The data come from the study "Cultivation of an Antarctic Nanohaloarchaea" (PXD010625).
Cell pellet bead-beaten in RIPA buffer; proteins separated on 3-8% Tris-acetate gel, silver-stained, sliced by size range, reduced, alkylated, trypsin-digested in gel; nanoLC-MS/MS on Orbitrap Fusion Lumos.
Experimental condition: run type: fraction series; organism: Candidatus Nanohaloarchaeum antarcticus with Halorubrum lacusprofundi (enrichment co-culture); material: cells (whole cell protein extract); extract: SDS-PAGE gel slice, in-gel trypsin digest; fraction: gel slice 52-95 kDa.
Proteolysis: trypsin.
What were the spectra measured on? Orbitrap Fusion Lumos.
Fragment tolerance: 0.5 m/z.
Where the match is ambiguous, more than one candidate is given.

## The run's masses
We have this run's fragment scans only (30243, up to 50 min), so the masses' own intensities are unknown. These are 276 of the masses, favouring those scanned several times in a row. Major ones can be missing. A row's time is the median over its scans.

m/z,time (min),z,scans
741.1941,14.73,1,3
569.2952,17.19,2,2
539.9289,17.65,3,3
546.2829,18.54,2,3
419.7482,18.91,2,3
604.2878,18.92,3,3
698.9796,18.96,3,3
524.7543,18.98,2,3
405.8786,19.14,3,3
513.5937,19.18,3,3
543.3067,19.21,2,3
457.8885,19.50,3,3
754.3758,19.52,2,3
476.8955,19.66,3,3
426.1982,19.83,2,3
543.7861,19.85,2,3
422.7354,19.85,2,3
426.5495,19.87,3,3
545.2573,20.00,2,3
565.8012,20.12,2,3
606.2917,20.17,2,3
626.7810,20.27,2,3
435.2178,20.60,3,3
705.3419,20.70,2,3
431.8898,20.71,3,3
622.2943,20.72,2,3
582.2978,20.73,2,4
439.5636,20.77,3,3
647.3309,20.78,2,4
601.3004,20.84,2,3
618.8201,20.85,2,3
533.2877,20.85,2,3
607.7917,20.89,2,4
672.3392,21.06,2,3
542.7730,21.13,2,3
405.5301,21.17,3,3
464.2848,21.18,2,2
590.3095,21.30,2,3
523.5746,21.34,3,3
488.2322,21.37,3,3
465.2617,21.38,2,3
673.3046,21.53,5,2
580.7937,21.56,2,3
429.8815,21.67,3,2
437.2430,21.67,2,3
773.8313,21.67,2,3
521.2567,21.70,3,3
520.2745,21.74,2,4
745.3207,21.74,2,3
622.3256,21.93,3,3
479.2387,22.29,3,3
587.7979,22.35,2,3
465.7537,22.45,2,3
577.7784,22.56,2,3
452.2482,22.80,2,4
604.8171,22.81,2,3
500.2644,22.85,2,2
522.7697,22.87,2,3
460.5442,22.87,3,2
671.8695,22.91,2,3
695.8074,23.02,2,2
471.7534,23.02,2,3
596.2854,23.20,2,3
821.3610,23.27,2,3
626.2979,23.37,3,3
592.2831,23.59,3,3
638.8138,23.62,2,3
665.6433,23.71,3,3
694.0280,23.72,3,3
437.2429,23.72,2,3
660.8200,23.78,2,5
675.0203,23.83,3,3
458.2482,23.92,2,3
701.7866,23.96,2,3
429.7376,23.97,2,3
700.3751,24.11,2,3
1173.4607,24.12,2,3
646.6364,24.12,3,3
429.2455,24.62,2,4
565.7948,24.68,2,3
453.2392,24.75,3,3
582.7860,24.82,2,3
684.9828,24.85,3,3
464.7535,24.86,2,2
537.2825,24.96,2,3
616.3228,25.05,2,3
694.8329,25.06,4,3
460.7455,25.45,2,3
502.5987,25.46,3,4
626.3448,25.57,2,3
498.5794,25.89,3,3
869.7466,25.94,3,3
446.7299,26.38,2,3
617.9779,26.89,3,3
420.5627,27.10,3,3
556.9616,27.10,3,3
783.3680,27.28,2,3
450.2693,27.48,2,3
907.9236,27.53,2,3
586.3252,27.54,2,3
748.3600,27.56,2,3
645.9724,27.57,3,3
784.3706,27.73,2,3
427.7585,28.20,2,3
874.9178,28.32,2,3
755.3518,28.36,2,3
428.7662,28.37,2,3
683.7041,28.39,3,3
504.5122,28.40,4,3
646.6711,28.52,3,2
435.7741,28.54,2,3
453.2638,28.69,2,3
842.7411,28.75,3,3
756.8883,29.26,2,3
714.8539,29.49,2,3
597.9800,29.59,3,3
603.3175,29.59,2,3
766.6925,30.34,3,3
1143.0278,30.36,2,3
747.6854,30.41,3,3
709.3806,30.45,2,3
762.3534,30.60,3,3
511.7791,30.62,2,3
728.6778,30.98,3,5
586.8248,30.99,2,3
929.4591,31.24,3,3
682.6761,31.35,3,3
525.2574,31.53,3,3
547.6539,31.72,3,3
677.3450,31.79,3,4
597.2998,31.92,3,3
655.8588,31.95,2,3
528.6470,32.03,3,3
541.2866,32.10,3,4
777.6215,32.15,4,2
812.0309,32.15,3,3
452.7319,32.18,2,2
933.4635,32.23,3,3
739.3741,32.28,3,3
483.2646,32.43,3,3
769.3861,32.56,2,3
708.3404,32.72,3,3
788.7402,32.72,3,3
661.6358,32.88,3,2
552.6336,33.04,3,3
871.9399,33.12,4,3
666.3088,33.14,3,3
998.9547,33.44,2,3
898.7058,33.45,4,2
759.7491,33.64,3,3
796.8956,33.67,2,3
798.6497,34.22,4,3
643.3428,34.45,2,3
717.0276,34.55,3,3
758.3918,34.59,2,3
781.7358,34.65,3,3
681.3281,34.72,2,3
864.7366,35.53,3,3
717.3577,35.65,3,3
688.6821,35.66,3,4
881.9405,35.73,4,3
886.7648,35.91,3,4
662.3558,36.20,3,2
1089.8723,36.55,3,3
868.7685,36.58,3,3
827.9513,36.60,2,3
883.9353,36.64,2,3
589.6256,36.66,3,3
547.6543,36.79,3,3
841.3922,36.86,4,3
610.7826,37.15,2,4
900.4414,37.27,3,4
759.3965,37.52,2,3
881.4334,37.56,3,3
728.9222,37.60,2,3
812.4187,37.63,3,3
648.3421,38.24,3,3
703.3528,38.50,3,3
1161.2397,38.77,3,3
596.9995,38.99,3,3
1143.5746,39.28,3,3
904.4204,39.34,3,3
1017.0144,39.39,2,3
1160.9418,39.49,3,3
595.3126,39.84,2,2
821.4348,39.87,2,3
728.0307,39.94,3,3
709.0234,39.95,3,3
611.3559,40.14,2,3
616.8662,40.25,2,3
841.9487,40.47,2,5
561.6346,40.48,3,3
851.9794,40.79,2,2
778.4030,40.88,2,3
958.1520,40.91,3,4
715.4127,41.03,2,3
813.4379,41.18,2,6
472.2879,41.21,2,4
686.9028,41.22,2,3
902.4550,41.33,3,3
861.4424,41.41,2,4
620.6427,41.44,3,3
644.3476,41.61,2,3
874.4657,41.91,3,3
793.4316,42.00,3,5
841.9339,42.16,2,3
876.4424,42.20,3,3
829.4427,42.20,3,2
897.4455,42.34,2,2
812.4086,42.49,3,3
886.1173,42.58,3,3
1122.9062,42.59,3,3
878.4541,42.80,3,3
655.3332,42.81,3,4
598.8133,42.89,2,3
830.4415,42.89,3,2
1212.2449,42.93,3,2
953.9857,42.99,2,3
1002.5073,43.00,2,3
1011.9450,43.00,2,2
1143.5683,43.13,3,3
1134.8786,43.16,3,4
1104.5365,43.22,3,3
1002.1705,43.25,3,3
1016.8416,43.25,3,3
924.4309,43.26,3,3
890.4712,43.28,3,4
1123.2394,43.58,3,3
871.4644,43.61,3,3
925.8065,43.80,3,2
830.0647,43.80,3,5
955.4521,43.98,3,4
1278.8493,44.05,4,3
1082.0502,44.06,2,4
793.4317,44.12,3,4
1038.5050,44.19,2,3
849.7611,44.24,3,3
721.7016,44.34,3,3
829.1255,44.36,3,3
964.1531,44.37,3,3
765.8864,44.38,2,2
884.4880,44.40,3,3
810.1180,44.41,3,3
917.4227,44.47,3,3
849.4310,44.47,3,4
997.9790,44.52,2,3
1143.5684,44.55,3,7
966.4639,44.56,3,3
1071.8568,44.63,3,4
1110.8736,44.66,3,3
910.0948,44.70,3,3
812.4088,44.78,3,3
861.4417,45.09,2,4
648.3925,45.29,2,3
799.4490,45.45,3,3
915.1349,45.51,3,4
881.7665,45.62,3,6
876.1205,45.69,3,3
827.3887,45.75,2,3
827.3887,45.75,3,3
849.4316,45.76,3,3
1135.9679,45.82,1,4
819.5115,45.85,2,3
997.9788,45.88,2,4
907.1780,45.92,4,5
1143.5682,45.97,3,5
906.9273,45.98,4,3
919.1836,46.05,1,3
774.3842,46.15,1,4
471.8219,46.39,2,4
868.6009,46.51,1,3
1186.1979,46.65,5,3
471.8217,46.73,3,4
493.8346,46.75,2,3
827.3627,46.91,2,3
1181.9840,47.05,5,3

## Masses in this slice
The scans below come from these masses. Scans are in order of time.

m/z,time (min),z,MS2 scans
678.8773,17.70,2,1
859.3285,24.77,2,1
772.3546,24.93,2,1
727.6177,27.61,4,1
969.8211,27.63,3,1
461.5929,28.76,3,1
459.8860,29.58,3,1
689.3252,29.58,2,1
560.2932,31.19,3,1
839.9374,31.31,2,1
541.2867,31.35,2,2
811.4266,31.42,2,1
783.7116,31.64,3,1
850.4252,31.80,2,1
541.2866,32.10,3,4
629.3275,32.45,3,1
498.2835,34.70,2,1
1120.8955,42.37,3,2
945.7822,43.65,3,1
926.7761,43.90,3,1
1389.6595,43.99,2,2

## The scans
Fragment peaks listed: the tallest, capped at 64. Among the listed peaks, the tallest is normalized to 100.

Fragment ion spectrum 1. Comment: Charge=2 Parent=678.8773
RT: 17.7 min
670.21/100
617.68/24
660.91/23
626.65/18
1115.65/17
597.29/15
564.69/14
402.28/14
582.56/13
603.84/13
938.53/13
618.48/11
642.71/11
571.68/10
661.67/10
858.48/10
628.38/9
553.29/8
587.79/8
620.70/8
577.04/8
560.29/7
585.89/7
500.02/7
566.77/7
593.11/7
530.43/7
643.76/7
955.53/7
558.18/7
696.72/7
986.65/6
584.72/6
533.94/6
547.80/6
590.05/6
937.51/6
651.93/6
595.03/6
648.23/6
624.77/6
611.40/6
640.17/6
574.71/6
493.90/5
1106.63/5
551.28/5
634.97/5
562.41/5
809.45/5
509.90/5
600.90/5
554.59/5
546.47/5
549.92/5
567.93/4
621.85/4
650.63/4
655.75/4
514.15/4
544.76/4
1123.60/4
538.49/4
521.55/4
Interpreted peaks:
670.21 → prec-H2O(2+)
626.65 → b11(2+)
1115.65 → y10
402.28 → y4
938.53 → b8-NH3
858.48 → y8
628.38 → b5
530.43 → y5
955.53 → b8
986.65 → y9
937.51 → b8-H2O
611.40 → b5-NH3
1106.63 → b10-NH3
809.45 → b7-H2O
1123.60 → b10
Top candidate: QIEKEQAKPAKS
Estimated confidence: 99%

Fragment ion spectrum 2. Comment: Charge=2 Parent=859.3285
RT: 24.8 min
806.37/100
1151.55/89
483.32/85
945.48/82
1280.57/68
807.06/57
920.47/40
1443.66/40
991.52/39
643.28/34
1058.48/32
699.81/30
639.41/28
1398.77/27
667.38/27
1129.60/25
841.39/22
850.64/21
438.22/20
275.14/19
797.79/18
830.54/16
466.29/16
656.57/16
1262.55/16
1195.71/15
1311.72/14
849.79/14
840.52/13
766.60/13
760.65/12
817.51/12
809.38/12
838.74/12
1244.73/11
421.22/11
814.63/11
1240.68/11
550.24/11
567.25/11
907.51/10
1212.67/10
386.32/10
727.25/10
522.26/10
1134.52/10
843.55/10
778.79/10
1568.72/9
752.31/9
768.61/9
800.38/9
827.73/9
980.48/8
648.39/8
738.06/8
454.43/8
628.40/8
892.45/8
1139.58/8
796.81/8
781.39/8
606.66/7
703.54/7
Interpreted peaks:
806.37 → y6
1151.55 → y9
483.32 → y4
1280.57 → y10
920.47 → y7
1443.66 → y11
991.52 → y8
643.28 → y5
850.64 → prec-H2O(2+)
438.22 → b3
275.14 → b2
466.29 → y4-NH3
1262.55 → y10-H2O
421.22 → b3-NH3
550.24 → b4-NH3
567.25 → b4
386.32 → y3
727.25 → b5
1134.52 → y9-NH3
781.39 → b6-NH3
Top candidate: C(+57.02)NYEC(+57.02)ANYC(+57.02)PPNR
Estimated confidence: 99%

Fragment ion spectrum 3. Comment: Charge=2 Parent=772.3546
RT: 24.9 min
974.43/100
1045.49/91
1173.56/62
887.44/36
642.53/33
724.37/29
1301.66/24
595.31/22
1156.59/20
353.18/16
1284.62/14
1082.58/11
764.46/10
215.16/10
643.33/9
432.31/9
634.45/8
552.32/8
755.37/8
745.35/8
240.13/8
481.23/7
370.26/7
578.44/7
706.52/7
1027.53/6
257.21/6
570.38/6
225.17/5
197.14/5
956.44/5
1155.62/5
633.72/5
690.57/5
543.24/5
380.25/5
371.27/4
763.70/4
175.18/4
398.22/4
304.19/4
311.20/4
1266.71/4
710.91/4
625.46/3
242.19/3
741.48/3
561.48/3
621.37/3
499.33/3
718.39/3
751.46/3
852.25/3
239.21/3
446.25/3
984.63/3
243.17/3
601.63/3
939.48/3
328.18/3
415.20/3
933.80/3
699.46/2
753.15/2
Interpreted peaks:
974.43 → y7
1045.49 → y8
1173.56 → y9
887.44 → y6
642.53 → y10-H2O(2+)
724.37 → y5
1301.66 → y10
595.31 → y4
1156.59 → y9-NH3
353.18 → b3-H2O
1284.62 → y10-NH3
215.16 → a2
432.31 → y3
552.32 → b5-H2O
481.23 → b4-H2O
1027.53 → y8-H2O
570.38 → b5
225.17 → b2-H2O
956.44 → y7-H2O
1155.62 → y9-H2O
371.27 → b3
175.18 → y1
304.19 → y2
499.33 → b4
243.17 → b2
415.20 → y3-NH3
Top candidate: EIQQASYEYQER
Estimated confidence: 99%

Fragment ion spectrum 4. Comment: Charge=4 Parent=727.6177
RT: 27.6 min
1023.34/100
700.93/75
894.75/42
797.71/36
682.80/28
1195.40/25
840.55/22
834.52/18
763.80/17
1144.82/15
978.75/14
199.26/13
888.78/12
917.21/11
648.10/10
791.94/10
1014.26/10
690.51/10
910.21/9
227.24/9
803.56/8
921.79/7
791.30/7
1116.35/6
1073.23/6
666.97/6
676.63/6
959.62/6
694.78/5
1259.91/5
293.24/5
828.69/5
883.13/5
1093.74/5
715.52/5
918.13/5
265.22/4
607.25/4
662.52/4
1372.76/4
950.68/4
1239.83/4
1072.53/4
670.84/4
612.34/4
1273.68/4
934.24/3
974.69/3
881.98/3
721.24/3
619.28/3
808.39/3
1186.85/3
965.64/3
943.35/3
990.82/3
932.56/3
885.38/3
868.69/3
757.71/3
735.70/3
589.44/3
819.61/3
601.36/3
Interpreted peaks:
1023.34 → y17(2+)
700.93 → b18-H2O(3+)
894.75 → y23(3+)
682.80 → y17(3+)
1195.40 → y21(2+)
834.52 → y22-H2O(3+) or y22-NH3(3+)
763.80 → y20(3+)
1144.82 → y20(2+)
199.26 → a2
888.78 → y23-H2O(3+) or y23-NH3(3+)
917.21 → b16(2+)
791.94 → y13(2+)
1014.26 → y17-H2O(2+)
910.21 → y15(2+)
227.24 → b2
1116.35 → y19(2+)
670.84 → y11(2+)
974.69 → y16(2+)
Top candidate: LLYETGSVPEHVIEQHREEAEEKGK
Estimated confidence: 99%

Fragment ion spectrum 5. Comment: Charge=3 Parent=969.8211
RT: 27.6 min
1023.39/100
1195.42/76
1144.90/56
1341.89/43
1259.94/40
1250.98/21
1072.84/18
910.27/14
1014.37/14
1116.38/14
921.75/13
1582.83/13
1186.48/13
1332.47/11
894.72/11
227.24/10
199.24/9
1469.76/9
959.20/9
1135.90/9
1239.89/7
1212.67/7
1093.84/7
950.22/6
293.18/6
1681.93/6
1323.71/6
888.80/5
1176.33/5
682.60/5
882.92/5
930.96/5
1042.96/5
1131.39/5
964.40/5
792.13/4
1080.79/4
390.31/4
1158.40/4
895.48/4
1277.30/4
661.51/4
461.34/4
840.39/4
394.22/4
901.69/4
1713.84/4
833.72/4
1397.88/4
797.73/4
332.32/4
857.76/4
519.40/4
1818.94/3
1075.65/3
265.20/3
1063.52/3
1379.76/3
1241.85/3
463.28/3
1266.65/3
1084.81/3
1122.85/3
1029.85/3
Same neutral mass as scan 4, in a different charge state and at about the same time. Recurring here: that scan's y13(2+), y15(2+), y17(2+), y17(3+), y19(2+), y20(2+), y21(2+) and y23(3+).
Interpreted peaks:
1023.39 → y17(2+)
1195.42 → y21(2+)
1144.90 → y20(2+)
1259.94 → y22(2+)
1250.98 → y22-H2O(2+) or y22-NH3(2+)
1072.84 → y18(2+)
910.27 → y15(2+)
1014.37 → y17-H2O(2+) or y17-NH3(2+)
1116.38 → y19(2+)
1582.83 → y13
1186.48 → y21-H2O(2+) or y21-NH3(2+)
1332.47 → y23-H2O(2+)
894.72 → y23(3+)
227.24 → b2
199.24 → a2
1469.76 → y12
1135.90 → y20-H2O(2+)
1212.67 → y10
1681.93 → y14
1323.71 → y11-NH3
682.60 → y17(3+)
792.13 → y13(2+)
390.31 → b3
661.51 → y6
461.34 → y4
1397.88 → y24(2+)
332.32 → y3
519.40 → b4
1818.94 → y15
1075.65 → y9
Top candidate: LLYETGSVPEHVIEQHREEAEEKGK
Estimated confidence: 99%

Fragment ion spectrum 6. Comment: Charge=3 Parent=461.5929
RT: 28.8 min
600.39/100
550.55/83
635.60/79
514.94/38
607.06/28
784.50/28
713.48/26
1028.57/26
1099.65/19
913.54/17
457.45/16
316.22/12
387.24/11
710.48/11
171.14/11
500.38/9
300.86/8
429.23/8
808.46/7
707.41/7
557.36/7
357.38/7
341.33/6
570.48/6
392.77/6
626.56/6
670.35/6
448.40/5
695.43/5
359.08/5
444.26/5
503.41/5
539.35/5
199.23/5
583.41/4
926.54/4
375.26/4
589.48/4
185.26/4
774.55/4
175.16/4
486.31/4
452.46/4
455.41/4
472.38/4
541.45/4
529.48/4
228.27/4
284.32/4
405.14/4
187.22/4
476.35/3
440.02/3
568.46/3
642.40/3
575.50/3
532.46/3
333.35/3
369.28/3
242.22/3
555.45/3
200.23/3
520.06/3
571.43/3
Interpreted peaks:
600.39 → y5
550.55 → y10(2+)
635.60 → y12(2+)
514.94 → y9(2+)
607.06 → y11(2+)
784.50 → y7
713.48 → y6
1028.57 → y9
1099.65 → y10
913.54 → y8
457.45 → y8(2+)
171.14 → b2
670.35 → b7
695.43 → y6-H2O
503.41 → y4
375.26 → y3
175.16 → y1
486.31 → y4-NH3
284.32 → b3
Top candidate: LGLADEALPKAER
Estimated confidence: 85%
Could also be: LGIADEALPKAER, probability 15%

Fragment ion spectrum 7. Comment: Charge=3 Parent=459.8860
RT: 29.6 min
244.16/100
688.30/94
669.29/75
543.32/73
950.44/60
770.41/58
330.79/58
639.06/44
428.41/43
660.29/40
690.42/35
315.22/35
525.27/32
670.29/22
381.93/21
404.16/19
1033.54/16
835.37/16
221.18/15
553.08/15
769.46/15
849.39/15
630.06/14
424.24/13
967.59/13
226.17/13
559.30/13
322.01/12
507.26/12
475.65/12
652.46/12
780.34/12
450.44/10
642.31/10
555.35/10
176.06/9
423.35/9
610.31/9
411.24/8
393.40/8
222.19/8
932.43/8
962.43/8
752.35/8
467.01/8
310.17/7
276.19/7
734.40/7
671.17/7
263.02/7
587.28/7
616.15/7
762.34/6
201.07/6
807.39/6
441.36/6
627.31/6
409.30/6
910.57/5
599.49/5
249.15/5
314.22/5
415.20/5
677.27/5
Interpreted peaks:
244.16 → y2
688.30 → b7
543.32 → y5
950.44 → b9
639.06 → y12(2+)
428.41 → y4
690.42 → y6
315.22 → y3
525.27 → b6
835.37 → b8
553.08 → y10(2+)
630.06 → y12-H2O(2+)
967.59 → y9
226.17 → y2-H2O
507.26 → b6-H2O
610.31 → y11(2+)
411.24 → b4
932.43 → b9-H2O
409.30 → b8-H2O(2+)
910.57 → y8
Top candidate: TGDHGGYFDLAPK
Estimated confidence: 99%

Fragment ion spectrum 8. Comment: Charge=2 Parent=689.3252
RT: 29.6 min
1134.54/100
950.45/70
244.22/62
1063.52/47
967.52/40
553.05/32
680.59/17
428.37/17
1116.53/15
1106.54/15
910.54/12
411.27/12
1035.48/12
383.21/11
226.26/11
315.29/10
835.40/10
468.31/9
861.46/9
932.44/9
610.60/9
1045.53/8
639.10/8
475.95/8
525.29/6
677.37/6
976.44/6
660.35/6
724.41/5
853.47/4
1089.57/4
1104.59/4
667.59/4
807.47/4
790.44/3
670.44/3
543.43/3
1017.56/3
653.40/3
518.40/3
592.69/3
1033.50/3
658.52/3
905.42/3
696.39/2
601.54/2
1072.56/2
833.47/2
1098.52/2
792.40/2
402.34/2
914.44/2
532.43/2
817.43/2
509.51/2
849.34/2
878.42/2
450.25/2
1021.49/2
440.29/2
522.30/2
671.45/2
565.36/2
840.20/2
The same neutral mass as scan 7, in a different charge state and at about the same time. Recurring here: that scan's y3, y4, y5, y8, y9, y10(2+), y11(2+) and y12(2+).
Interpreted peaks:
1134.54 → b11
950.45 → b9
244.22 → y2
1063.52 → b10
967.52 → y9
553.05 → y10(2+)
680.59 → prec-H2O(2+)
428.37 → y4
1116.53 → b11-H2O
1106.54 → a11
910.54 → y8
411.27 → b4
1035.48 → a10
383.21 → a4
226.26 → y2-H2O
315.29 → y3
835.40 → b8
468.31 → b5
932.44 → b9-H2O
610.60 → y11(2+)
1045.53 → b10-H2O
639.10 → y12(2+)
525.29 → b6
660.35 → a7
853.47 → y7
1104.59 → y10
807.47 → a8
670.44 → b7-H2O
543.43 → y5
817.43 → b8-H2O
450.25 → b5-H2O
Top candidate: TGDHGGYFDLAPK
Estimated confidence: 99%

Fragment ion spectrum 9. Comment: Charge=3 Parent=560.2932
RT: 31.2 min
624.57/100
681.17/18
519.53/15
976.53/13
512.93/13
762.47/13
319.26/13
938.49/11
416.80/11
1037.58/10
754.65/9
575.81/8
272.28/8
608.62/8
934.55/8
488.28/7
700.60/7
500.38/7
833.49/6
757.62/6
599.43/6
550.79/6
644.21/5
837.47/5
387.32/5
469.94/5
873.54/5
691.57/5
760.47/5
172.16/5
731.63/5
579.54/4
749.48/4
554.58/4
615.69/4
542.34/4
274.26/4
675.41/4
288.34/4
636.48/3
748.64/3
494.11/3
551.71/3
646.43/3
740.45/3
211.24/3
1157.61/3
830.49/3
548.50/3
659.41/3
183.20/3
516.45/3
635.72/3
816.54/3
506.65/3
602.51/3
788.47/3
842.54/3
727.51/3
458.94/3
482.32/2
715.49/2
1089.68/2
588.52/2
Interpreted peaks:
624.57 → y11(2+)
681.17 → y12(2+)
519.53 → y9(2+)
762.47 → y6-H2O
319.26 → b3
938.49 → y8
416.80 → y11(3+)
1037.58 → y9
754.65 → y13(2+)
575.81 → y10(2+)
272.28 → y2
837.47 → y7
469.94 → y8(2+)
172.16 → b2
842.54 → b8
Top candidate: GNFLPIVTGH(+57.02)QGEPR
Estimated confidence: 50%
Could also be: GNFLPIVTGHQGE(+57.02)PR, probability 20%

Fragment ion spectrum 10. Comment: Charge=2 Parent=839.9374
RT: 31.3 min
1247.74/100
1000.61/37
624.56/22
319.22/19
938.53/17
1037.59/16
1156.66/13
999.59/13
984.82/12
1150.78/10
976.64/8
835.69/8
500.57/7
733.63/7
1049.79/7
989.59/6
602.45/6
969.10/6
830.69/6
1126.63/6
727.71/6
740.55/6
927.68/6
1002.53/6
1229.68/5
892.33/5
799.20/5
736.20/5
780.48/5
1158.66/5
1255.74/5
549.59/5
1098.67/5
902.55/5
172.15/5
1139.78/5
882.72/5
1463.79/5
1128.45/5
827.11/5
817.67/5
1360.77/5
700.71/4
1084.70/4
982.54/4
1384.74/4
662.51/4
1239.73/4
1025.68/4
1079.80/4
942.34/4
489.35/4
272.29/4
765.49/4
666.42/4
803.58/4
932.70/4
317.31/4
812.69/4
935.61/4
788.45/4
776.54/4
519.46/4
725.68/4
Interpreted peaks:
1247.74 → y11
624.56 → y11(2+) or b6-H2O
319.22 → b3
938.53 → y8
1037.59 → y9
1150.78 → y10
1229.68 → y11-H2O
780.48 → y6
172.15 → b2
1360.77 → y12
272.29 → y2
519.46 → y9(2+)
Top candidate: GNFLPIVTGH(+57.02)QGEPR
Estimated confidence: 50%
Could also be: GNFLPIVTGHQGE(+57.02)PR, probability 20%

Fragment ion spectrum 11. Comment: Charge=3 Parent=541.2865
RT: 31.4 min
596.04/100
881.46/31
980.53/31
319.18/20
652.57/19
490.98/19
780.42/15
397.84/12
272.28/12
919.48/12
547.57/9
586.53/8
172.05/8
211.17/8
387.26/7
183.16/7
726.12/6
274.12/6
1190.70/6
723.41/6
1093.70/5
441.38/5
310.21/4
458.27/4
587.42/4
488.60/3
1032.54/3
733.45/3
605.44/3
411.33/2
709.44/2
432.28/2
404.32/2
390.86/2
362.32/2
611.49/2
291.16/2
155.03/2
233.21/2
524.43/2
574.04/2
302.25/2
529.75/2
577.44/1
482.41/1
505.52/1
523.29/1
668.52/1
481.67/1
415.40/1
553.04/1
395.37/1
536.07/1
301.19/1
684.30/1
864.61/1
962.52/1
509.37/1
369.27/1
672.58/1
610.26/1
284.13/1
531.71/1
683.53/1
Interpreted peaks:
596.04 → y11(2+)
881.46 → y8
980.53 → y9
319.18 → b3
652.57 → y12(2+)
490.98 → y9(2+)
780.42 → y7
397.84 → y11(3+)
272.28 → y2
547.57 → y10(2+)
586.53 → y5
172.05 → b2
726.12 → y13(2+)
1190.70 → y11
723.41 → y6
1093.70 → y10
458.27 → y4
587.42 → y5+i
432.28 → b4
404.32 → a4
Top candidate: GNFLPIVTGHQGEPR
Estimated confidence: 99%

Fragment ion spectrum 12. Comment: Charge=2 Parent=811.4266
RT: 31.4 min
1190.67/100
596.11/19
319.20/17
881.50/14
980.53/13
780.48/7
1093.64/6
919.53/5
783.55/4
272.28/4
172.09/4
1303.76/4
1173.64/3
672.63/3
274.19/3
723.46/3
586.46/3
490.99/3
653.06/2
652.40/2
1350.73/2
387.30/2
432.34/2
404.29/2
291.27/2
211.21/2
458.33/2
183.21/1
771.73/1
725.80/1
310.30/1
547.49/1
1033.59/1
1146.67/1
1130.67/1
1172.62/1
Same neutral mass as scan 11, in a different charge state and at about the same time. Shared peaks include scan 11's y5, y7, y8, y9, y9(2+), y10, y11 and y11(2+).
Interpreted peaks:
1190.67 → y11
596.11 → y11(2+)
319.20 → b3
881.50 → y8
980.53 → y9
780.48 → y7
1093.64 → y10
272.28 → y2
172.09 → b2
1303.76 → y12
1173.64 → y11-NH3
586.46 → y5
490.99 → y9(2+)
1350.73 → b13
432.34 → b4
458.33 → y4
1146.67 → b11-H2O
Top candidate: GNFLPIVTGHQGEPR
Estimated confidence: 99%

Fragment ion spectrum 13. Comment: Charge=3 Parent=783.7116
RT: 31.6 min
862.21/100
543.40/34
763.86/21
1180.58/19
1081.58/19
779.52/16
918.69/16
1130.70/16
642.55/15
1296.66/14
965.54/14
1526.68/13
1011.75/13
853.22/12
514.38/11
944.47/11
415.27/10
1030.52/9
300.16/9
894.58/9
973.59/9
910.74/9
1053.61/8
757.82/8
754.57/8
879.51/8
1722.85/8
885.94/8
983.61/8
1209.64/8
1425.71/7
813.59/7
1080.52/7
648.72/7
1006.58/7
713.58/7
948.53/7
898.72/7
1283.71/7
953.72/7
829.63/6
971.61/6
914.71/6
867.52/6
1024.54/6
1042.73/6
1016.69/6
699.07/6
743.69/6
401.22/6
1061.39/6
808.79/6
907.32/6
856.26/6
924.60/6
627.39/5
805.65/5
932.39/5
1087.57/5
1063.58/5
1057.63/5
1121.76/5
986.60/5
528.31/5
Interpreted peaks:
862.21 → y16(2+)
543.40 → y5
763.86 → y14(2+)
779.52 → y7
918.69 → y17(2+)
642.55 → y6
1296.66 → y12
965.54 → y9
1526.68 → y14
1011.75 → y19(2+)
853.22 → y16-H2O(2+)
514.38 → b5
415.27 → a4
894.58 → y8
1053.61 → b10
1722.85 → y16
1209.64 → y11
1425.71 → y13
813.59 → y15(2+)
1080.52 → y10
713.58 → y13(2+)
948.53 → y9-NH3
924.60 → b9
627.39 → b6
1063.58 → y10-NH3
Top candidate: VDIDALPVTESEDADHVPAAER
Estimated confidence: 99%

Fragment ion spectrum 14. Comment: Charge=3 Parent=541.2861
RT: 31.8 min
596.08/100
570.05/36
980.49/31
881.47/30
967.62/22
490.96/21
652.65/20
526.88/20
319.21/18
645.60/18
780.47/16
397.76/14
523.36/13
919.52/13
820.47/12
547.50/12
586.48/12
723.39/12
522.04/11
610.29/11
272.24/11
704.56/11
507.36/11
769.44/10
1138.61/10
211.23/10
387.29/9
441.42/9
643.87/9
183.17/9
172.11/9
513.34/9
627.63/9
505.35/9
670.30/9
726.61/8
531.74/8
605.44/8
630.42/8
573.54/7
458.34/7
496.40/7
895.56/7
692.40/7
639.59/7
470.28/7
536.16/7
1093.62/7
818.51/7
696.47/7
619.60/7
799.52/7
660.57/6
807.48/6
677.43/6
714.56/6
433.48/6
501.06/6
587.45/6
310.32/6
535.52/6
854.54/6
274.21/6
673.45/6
Same precursor as scan 11 and at about the same time. Recurring here: that scan's y8, y9, y9(2+), y10, y10(2+), y11(2+), y11(3+) and y12(2+).
Interpreted peaks:
596.08 → y11(2+)
980.49 → y9
881.47 → y8
490.96 → y9(2+)
652.65 → y12(2+)
319.21 → b3
780.47 → y7
397.76 → y11(3+)
547.50 → y10(2+)
586.48 → y5
723.39 → y6
272.24 → y2
441.42 → y8(2+) or b9-H2O(2+)
172.11 → b2
458.34 → y4
1093.62 → y10
587.45 → y5+i
Top candidate: GNFLPIVTGHQGEPR
Estimated confidence: 99%

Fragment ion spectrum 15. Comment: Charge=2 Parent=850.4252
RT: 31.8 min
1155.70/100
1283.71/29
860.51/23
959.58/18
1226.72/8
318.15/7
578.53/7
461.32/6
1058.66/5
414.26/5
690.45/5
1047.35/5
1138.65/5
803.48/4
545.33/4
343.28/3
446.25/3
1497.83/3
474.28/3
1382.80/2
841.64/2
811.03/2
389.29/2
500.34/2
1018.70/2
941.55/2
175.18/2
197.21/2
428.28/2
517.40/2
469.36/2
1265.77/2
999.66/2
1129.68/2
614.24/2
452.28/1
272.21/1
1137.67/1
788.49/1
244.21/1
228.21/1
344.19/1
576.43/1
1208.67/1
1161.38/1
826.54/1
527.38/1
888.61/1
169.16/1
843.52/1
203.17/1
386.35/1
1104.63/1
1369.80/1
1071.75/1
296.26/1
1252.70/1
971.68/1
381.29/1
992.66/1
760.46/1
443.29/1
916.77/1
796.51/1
Interpreted peaks:
1155.70 → y12
1283.71 → y14
860.51 → y9
959.58 → y10
1226.72 → y13
318.15 → b3
578.53 → y12(2+)
461.32 → y5
1058.66 → y11
690.45 → y7
1138.65 → y12-NH3
803.48 → y8
545.33 → b6
446.25 → a5
474.28 → b5
1382.80 → y15
841.64 → prec-H2O(2+)
389.29 → a4
Top candidate: AMDVGAPVVGLNDSAGAR
Estimated confidence: 99%

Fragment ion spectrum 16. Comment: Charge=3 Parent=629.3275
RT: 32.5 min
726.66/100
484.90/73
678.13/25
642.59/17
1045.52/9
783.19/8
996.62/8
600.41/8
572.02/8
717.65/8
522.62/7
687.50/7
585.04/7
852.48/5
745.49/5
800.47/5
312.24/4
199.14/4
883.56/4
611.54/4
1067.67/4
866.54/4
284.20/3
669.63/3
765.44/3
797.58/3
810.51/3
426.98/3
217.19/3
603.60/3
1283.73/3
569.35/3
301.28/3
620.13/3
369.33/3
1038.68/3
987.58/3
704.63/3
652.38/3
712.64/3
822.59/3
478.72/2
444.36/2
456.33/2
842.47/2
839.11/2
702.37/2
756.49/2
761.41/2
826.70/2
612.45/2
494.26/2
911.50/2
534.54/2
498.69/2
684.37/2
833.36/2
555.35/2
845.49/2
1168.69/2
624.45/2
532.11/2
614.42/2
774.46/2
Interpreted peaks: nothing assigned
Top candidate: no reliable match

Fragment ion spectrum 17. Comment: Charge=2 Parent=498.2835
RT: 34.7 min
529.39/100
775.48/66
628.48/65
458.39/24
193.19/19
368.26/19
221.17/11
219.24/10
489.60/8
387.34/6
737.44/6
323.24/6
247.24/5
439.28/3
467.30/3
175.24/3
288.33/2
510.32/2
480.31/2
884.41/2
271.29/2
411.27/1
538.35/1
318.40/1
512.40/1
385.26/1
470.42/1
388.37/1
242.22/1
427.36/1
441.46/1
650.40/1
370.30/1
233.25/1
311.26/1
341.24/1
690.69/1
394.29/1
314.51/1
Interpreted peaks:
529.39 → y5
775.48 → y7
628.48 → y6
458.39 → y4
193.19 → a2
368.26 → b3
221.17 → b2
489.60 → prec-H2O(2+)
387.34 → y3
439.28 → a4
467.30 → b4
175.24 → y1
288.33 → y2
510.32 → a5
538.35 → b5
388.37 → y3+i
Top candidate: GYFVAAVLR
Estimated confidence: 90%

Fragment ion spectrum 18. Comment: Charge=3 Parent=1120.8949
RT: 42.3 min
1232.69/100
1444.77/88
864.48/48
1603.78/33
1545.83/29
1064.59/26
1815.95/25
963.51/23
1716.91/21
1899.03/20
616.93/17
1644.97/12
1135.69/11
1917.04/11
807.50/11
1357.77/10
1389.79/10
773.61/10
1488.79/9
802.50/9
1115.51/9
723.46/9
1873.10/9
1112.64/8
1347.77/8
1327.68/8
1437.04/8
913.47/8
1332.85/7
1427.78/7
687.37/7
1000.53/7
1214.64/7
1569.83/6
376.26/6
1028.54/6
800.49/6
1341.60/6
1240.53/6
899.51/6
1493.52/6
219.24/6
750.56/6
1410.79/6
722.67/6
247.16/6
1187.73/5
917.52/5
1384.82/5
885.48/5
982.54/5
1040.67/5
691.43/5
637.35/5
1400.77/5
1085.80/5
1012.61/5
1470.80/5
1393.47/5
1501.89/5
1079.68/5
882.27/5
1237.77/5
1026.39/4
Interpreted peaks:
1232.69 → y12
1444.77 → y14
864.48 → y8
1603.78 → b14
1545.83 → y15
1064.59 → y10
1815.95 → b16
963.51 → y9
1716.91 → b15
1899.03 → b17-H2O
616.93 → y12(2+)
1644.97 → y16
1135.69 → y11
1917.04 → b17
807.50 → y7
1389.79 → b12
773.61 → y15(2+)
1488.79 → b13
802.50 → b14(2+)
1873.10 → y18
1347.77 → y13
1437.04 → y27(2+)
1332.85 → b11
1214.64 → y12-H2O
376.26 → b3
1493.52 → y28(2+)
219.24 → a2
750.56 → y6
247.16 → b2
917.52 → b8
691.43 → b6
637.35 → y5
1470.80 → b13-H2O
1393.47 → y26(2+)
Top candidate: VFELSDLIYDHGVDIVTPDPATVGGLTETMR
Estimated confidence: 99%

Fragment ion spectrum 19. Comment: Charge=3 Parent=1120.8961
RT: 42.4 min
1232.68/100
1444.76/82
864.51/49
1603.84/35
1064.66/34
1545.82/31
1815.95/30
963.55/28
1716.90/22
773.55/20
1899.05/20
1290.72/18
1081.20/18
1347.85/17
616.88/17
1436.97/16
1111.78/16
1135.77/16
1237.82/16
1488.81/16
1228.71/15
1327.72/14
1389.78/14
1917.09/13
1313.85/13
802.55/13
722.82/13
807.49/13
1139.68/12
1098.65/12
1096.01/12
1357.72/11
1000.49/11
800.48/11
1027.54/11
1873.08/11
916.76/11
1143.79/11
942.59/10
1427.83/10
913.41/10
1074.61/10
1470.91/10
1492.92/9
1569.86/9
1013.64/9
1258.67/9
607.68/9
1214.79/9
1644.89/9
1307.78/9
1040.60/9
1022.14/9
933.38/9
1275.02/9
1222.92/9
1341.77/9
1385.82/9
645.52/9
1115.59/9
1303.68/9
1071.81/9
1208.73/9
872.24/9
Same precursor as scan 18 and at about the same time. The peaks in common include scan 18's y12(2+), y13, y14, y15, y15(2+), y16, y18 and y27(2+).
Interpreted peaks:
1232.68 → y12
1444.76 → y14
864.51 → y8
1603.84 → b14
1064.66 → y10
1545.82 → y15
1815.95 → b16
963.55 → y9
1716.90 → b15
773.55 → y15(2+)
1899.05 → b17-H2O
1347.85 → y13
616.88 → y12(2+)
1436.97 → y27(2+)
1135.77 → y11
1488.81 → b13
1389.78 → b12
1917.09 → b17
802.55 → b14(2+)
722.82 → y21(3+) or y14(2+)
807.49 → y7
1873.08 → y18
1427.83 → y27-H2O(2+) or y14-NH3
1074.61 → y21-H2O(2+)
1644.89 → y16
1222.92 → y23(2+)
Top candidate: VFELSDLIYDHGVDIVTPDPATVGGLTETMR
Estimated confidence: 99%

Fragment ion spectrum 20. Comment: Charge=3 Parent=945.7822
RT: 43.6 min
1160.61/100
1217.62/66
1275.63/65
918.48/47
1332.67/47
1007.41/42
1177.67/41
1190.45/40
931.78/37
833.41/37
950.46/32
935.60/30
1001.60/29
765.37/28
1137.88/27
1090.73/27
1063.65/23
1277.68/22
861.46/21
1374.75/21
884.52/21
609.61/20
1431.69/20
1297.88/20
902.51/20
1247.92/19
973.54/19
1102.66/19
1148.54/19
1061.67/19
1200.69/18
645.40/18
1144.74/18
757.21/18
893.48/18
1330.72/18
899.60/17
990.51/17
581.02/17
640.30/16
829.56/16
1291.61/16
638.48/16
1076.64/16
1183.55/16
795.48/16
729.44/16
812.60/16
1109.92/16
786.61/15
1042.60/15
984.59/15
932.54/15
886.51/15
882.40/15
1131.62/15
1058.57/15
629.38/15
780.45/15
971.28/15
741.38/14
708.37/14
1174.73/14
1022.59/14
Interpreted peaks:
1160.61 → y10
1275.63 → y11
950.46 → y8
1001.60 → b8
1063.65 → y9
1277.68 → b10
1374.75 → y12
973.54 → a8
1148.54 → b9
1330.72 → b11-H2O
581.02 → y10(2+)
638.48 → y11(2+)
886.51 → b7
708.37 → y6
Top candidate: (+57.02)-WTDLEALDFEALVDPLNQSDTTER
Estimated confidence: 10%
Could also be: WTDLEALDFEALVDPLNQSD(+57.02)TTER, probability 10%; WTDLEALDFEALVDPLNQSDTTE(+57.02)R, probability 5%; WTDLEALD(+57.02)FEALVDPLNQSDTTER, probability 5%

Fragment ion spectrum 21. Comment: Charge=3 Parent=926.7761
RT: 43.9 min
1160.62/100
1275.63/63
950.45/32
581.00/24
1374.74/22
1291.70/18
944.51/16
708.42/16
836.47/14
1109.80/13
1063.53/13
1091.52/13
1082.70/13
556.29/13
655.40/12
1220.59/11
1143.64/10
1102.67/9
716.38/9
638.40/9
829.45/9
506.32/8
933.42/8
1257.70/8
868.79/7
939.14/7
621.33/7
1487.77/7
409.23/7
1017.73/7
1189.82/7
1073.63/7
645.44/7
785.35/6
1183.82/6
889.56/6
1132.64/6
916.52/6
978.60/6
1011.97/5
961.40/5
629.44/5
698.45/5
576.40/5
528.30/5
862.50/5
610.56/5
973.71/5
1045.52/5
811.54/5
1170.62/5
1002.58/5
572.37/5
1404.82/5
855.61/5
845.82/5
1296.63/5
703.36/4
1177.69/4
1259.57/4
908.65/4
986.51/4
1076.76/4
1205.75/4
Interpreted peaks:
1160.62 → y10
1275.63 → y11
950.45 → y8
581.00 → y10(2+)
1374.74 → y12
1291.70 → b11
944.51 → b8
708.42 → y6
836.47 → y7
1063.53 → y9
1091.52 → b9
1220.59 → b10
1143.64 → y10-NH3
716.38 → b6
638.40 → y11(2+)
829.45 → b7
506.32 → y4
933.42 → y8-NH3
1257.70 → y11-H2O
621.33 → y5
1487.77 → y13
1073.63 → b9-H2O
645.44 → b5
916.52 → a8
698.45 → b6-H2O
1045.52 → y9-H2O
811.54 → b7-H2O
1404.82 → b12
1296.63 → y23(2+)
Top candidate: WTDLEALDFEALVDPLNQSDTTER
Estimated confidence: 99%

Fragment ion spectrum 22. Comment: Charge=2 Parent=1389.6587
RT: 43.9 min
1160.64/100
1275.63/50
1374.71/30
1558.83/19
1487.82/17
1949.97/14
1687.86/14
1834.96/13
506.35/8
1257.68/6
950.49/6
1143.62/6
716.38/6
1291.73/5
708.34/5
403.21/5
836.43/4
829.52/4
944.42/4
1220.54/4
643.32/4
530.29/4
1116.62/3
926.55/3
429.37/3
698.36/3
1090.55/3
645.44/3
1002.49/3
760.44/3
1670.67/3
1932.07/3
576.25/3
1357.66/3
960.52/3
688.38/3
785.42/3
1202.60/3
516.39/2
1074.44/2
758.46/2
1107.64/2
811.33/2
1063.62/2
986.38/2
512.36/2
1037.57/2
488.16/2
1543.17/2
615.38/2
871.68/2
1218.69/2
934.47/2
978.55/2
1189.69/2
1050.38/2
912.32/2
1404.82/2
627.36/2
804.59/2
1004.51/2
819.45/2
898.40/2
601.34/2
The same neutral mass as scan 21, at another charge and at about the same time. The peaks in common include scan 21's y4, y6, y7, y8, y10, y11, y12 and y13.
Interpreted peaks:
1160.64 → y10
1275.63 → y11
1374.71 → y12
1558.83 → y14
1487.82 → y13
1949.97 → y17
1687.86 → y15
1834.96 → y16
506.35 → y4
1257.68 → y11-H2O
950.49 → y8
1143.62 → y10-NH3
716.38 → b6
1291.73 → b11
708.34 → y6
403.21 → b3
836.43 → y7
829.52 → b7
944.42 → b8
1220.54 → b10
926.55 → b8-H2O
698.36 → b6-H2O
645.44 → b5
1932.07 → y17-H2O
1357.66 → y12-NH3
688.38 → a6
1202.60 → b10-H2O
516.39 → b4
811.33 → b7-H2O
1404.82 → b12
627.36 → b5-H2O
819.45 → y7-NH3
Top candidate: WTDLEALDFEALVDPLNQSDTTER
Estimated confidence: 98%

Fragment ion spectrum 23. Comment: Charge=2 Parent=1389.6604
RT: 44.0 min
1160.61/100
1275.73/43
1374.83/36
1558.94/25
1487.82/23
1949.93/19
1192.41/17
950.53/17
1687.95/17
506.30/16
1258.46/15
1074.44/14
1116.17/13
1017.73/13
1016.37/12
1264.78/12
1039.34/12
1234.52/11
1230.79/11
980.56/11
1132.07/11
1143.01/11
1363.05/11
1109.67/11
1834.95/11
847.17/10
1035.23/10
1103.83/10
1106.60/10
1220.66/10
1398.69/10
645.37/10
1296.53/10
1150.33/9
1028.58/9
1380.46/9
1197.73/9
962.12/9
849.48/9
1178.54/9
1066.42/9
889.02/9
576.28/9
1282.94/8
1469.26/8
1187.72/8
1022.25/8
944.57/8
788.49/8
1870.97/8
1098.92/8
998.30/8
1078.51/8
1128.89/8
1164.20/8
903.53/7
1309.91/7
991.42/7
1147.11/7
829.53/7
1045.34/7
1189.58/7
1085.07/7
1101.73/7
Same neutral mass as scan 21, at another charge and at about the same time. Shared peaks include scan 21's b8, b10, y4, y8, y10, y11, y12 and y13.
Interpreted peaks:
1160.61 → y10
1275.73 → y11
1374.83 → y12
1558.94 → y14
1487.82 → y13
1949.93 → y17
950.53 → y8
1687.95 → y15
506.30 → y4
1132.07 → y20(2+)
1834.95 → y16
1220.66 → b10
645.37 → b5
944.57 → b8
829.53 → b7
Top candidate: WTDLEALDFEALVDPLNQSDTTER
Estimated confidence: 99%

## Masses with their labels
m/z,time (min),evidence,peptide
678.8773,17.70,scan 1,QIEKEQAKPAKS
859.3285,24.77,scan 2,C(+57.02)NYEC(+57.02)ANYC(+57.02)PPNR
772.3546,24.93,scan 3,EIQQASYEYQER
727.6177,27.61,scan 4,LLYETGSVPEHVIEQHREEAEEKGK
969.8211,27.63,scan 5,LLYETGSVPEHVIEQHREEAEEKGK
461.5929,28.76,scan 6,LGLADEALPKAER
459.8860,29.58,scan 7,TGDHGGYFDLAPK
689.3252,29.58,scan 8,TGDHGGYFDLAPK
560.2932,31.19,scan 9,GNFLPIVTGH(+57.02)QGEPR (uncertain)
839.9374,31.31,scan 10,GNFLPIVTGH(+57.02)QGEPR (uncertain)
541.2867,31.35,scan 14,GNFLPIVTGHQGEPR
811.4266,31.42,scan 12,GNFLPIVTGHQGEPR
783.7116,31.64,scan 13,VDIDALPVTESEDADHVPAAER
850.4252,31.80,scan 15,AMDVGAPVVGLNDSAGAR
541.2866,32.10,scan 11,GNFLPIVTGHQGEPR
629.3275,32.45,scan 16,unlabelled
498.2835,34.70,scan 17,GYFVAAVLR
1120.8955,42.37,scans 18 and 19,VFELSDLIYDHGVDIVTPDPATVGGLTETMR
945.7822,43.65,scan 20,(+57.02)-WTDLEALDFEALVDPLNQSDTTER (only a guess)
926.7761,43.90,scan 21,WTDLEALDFEALVDPLNQSDTTER
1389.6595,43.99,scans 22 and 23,WTDLEALDFEALVDPLNQSDTTER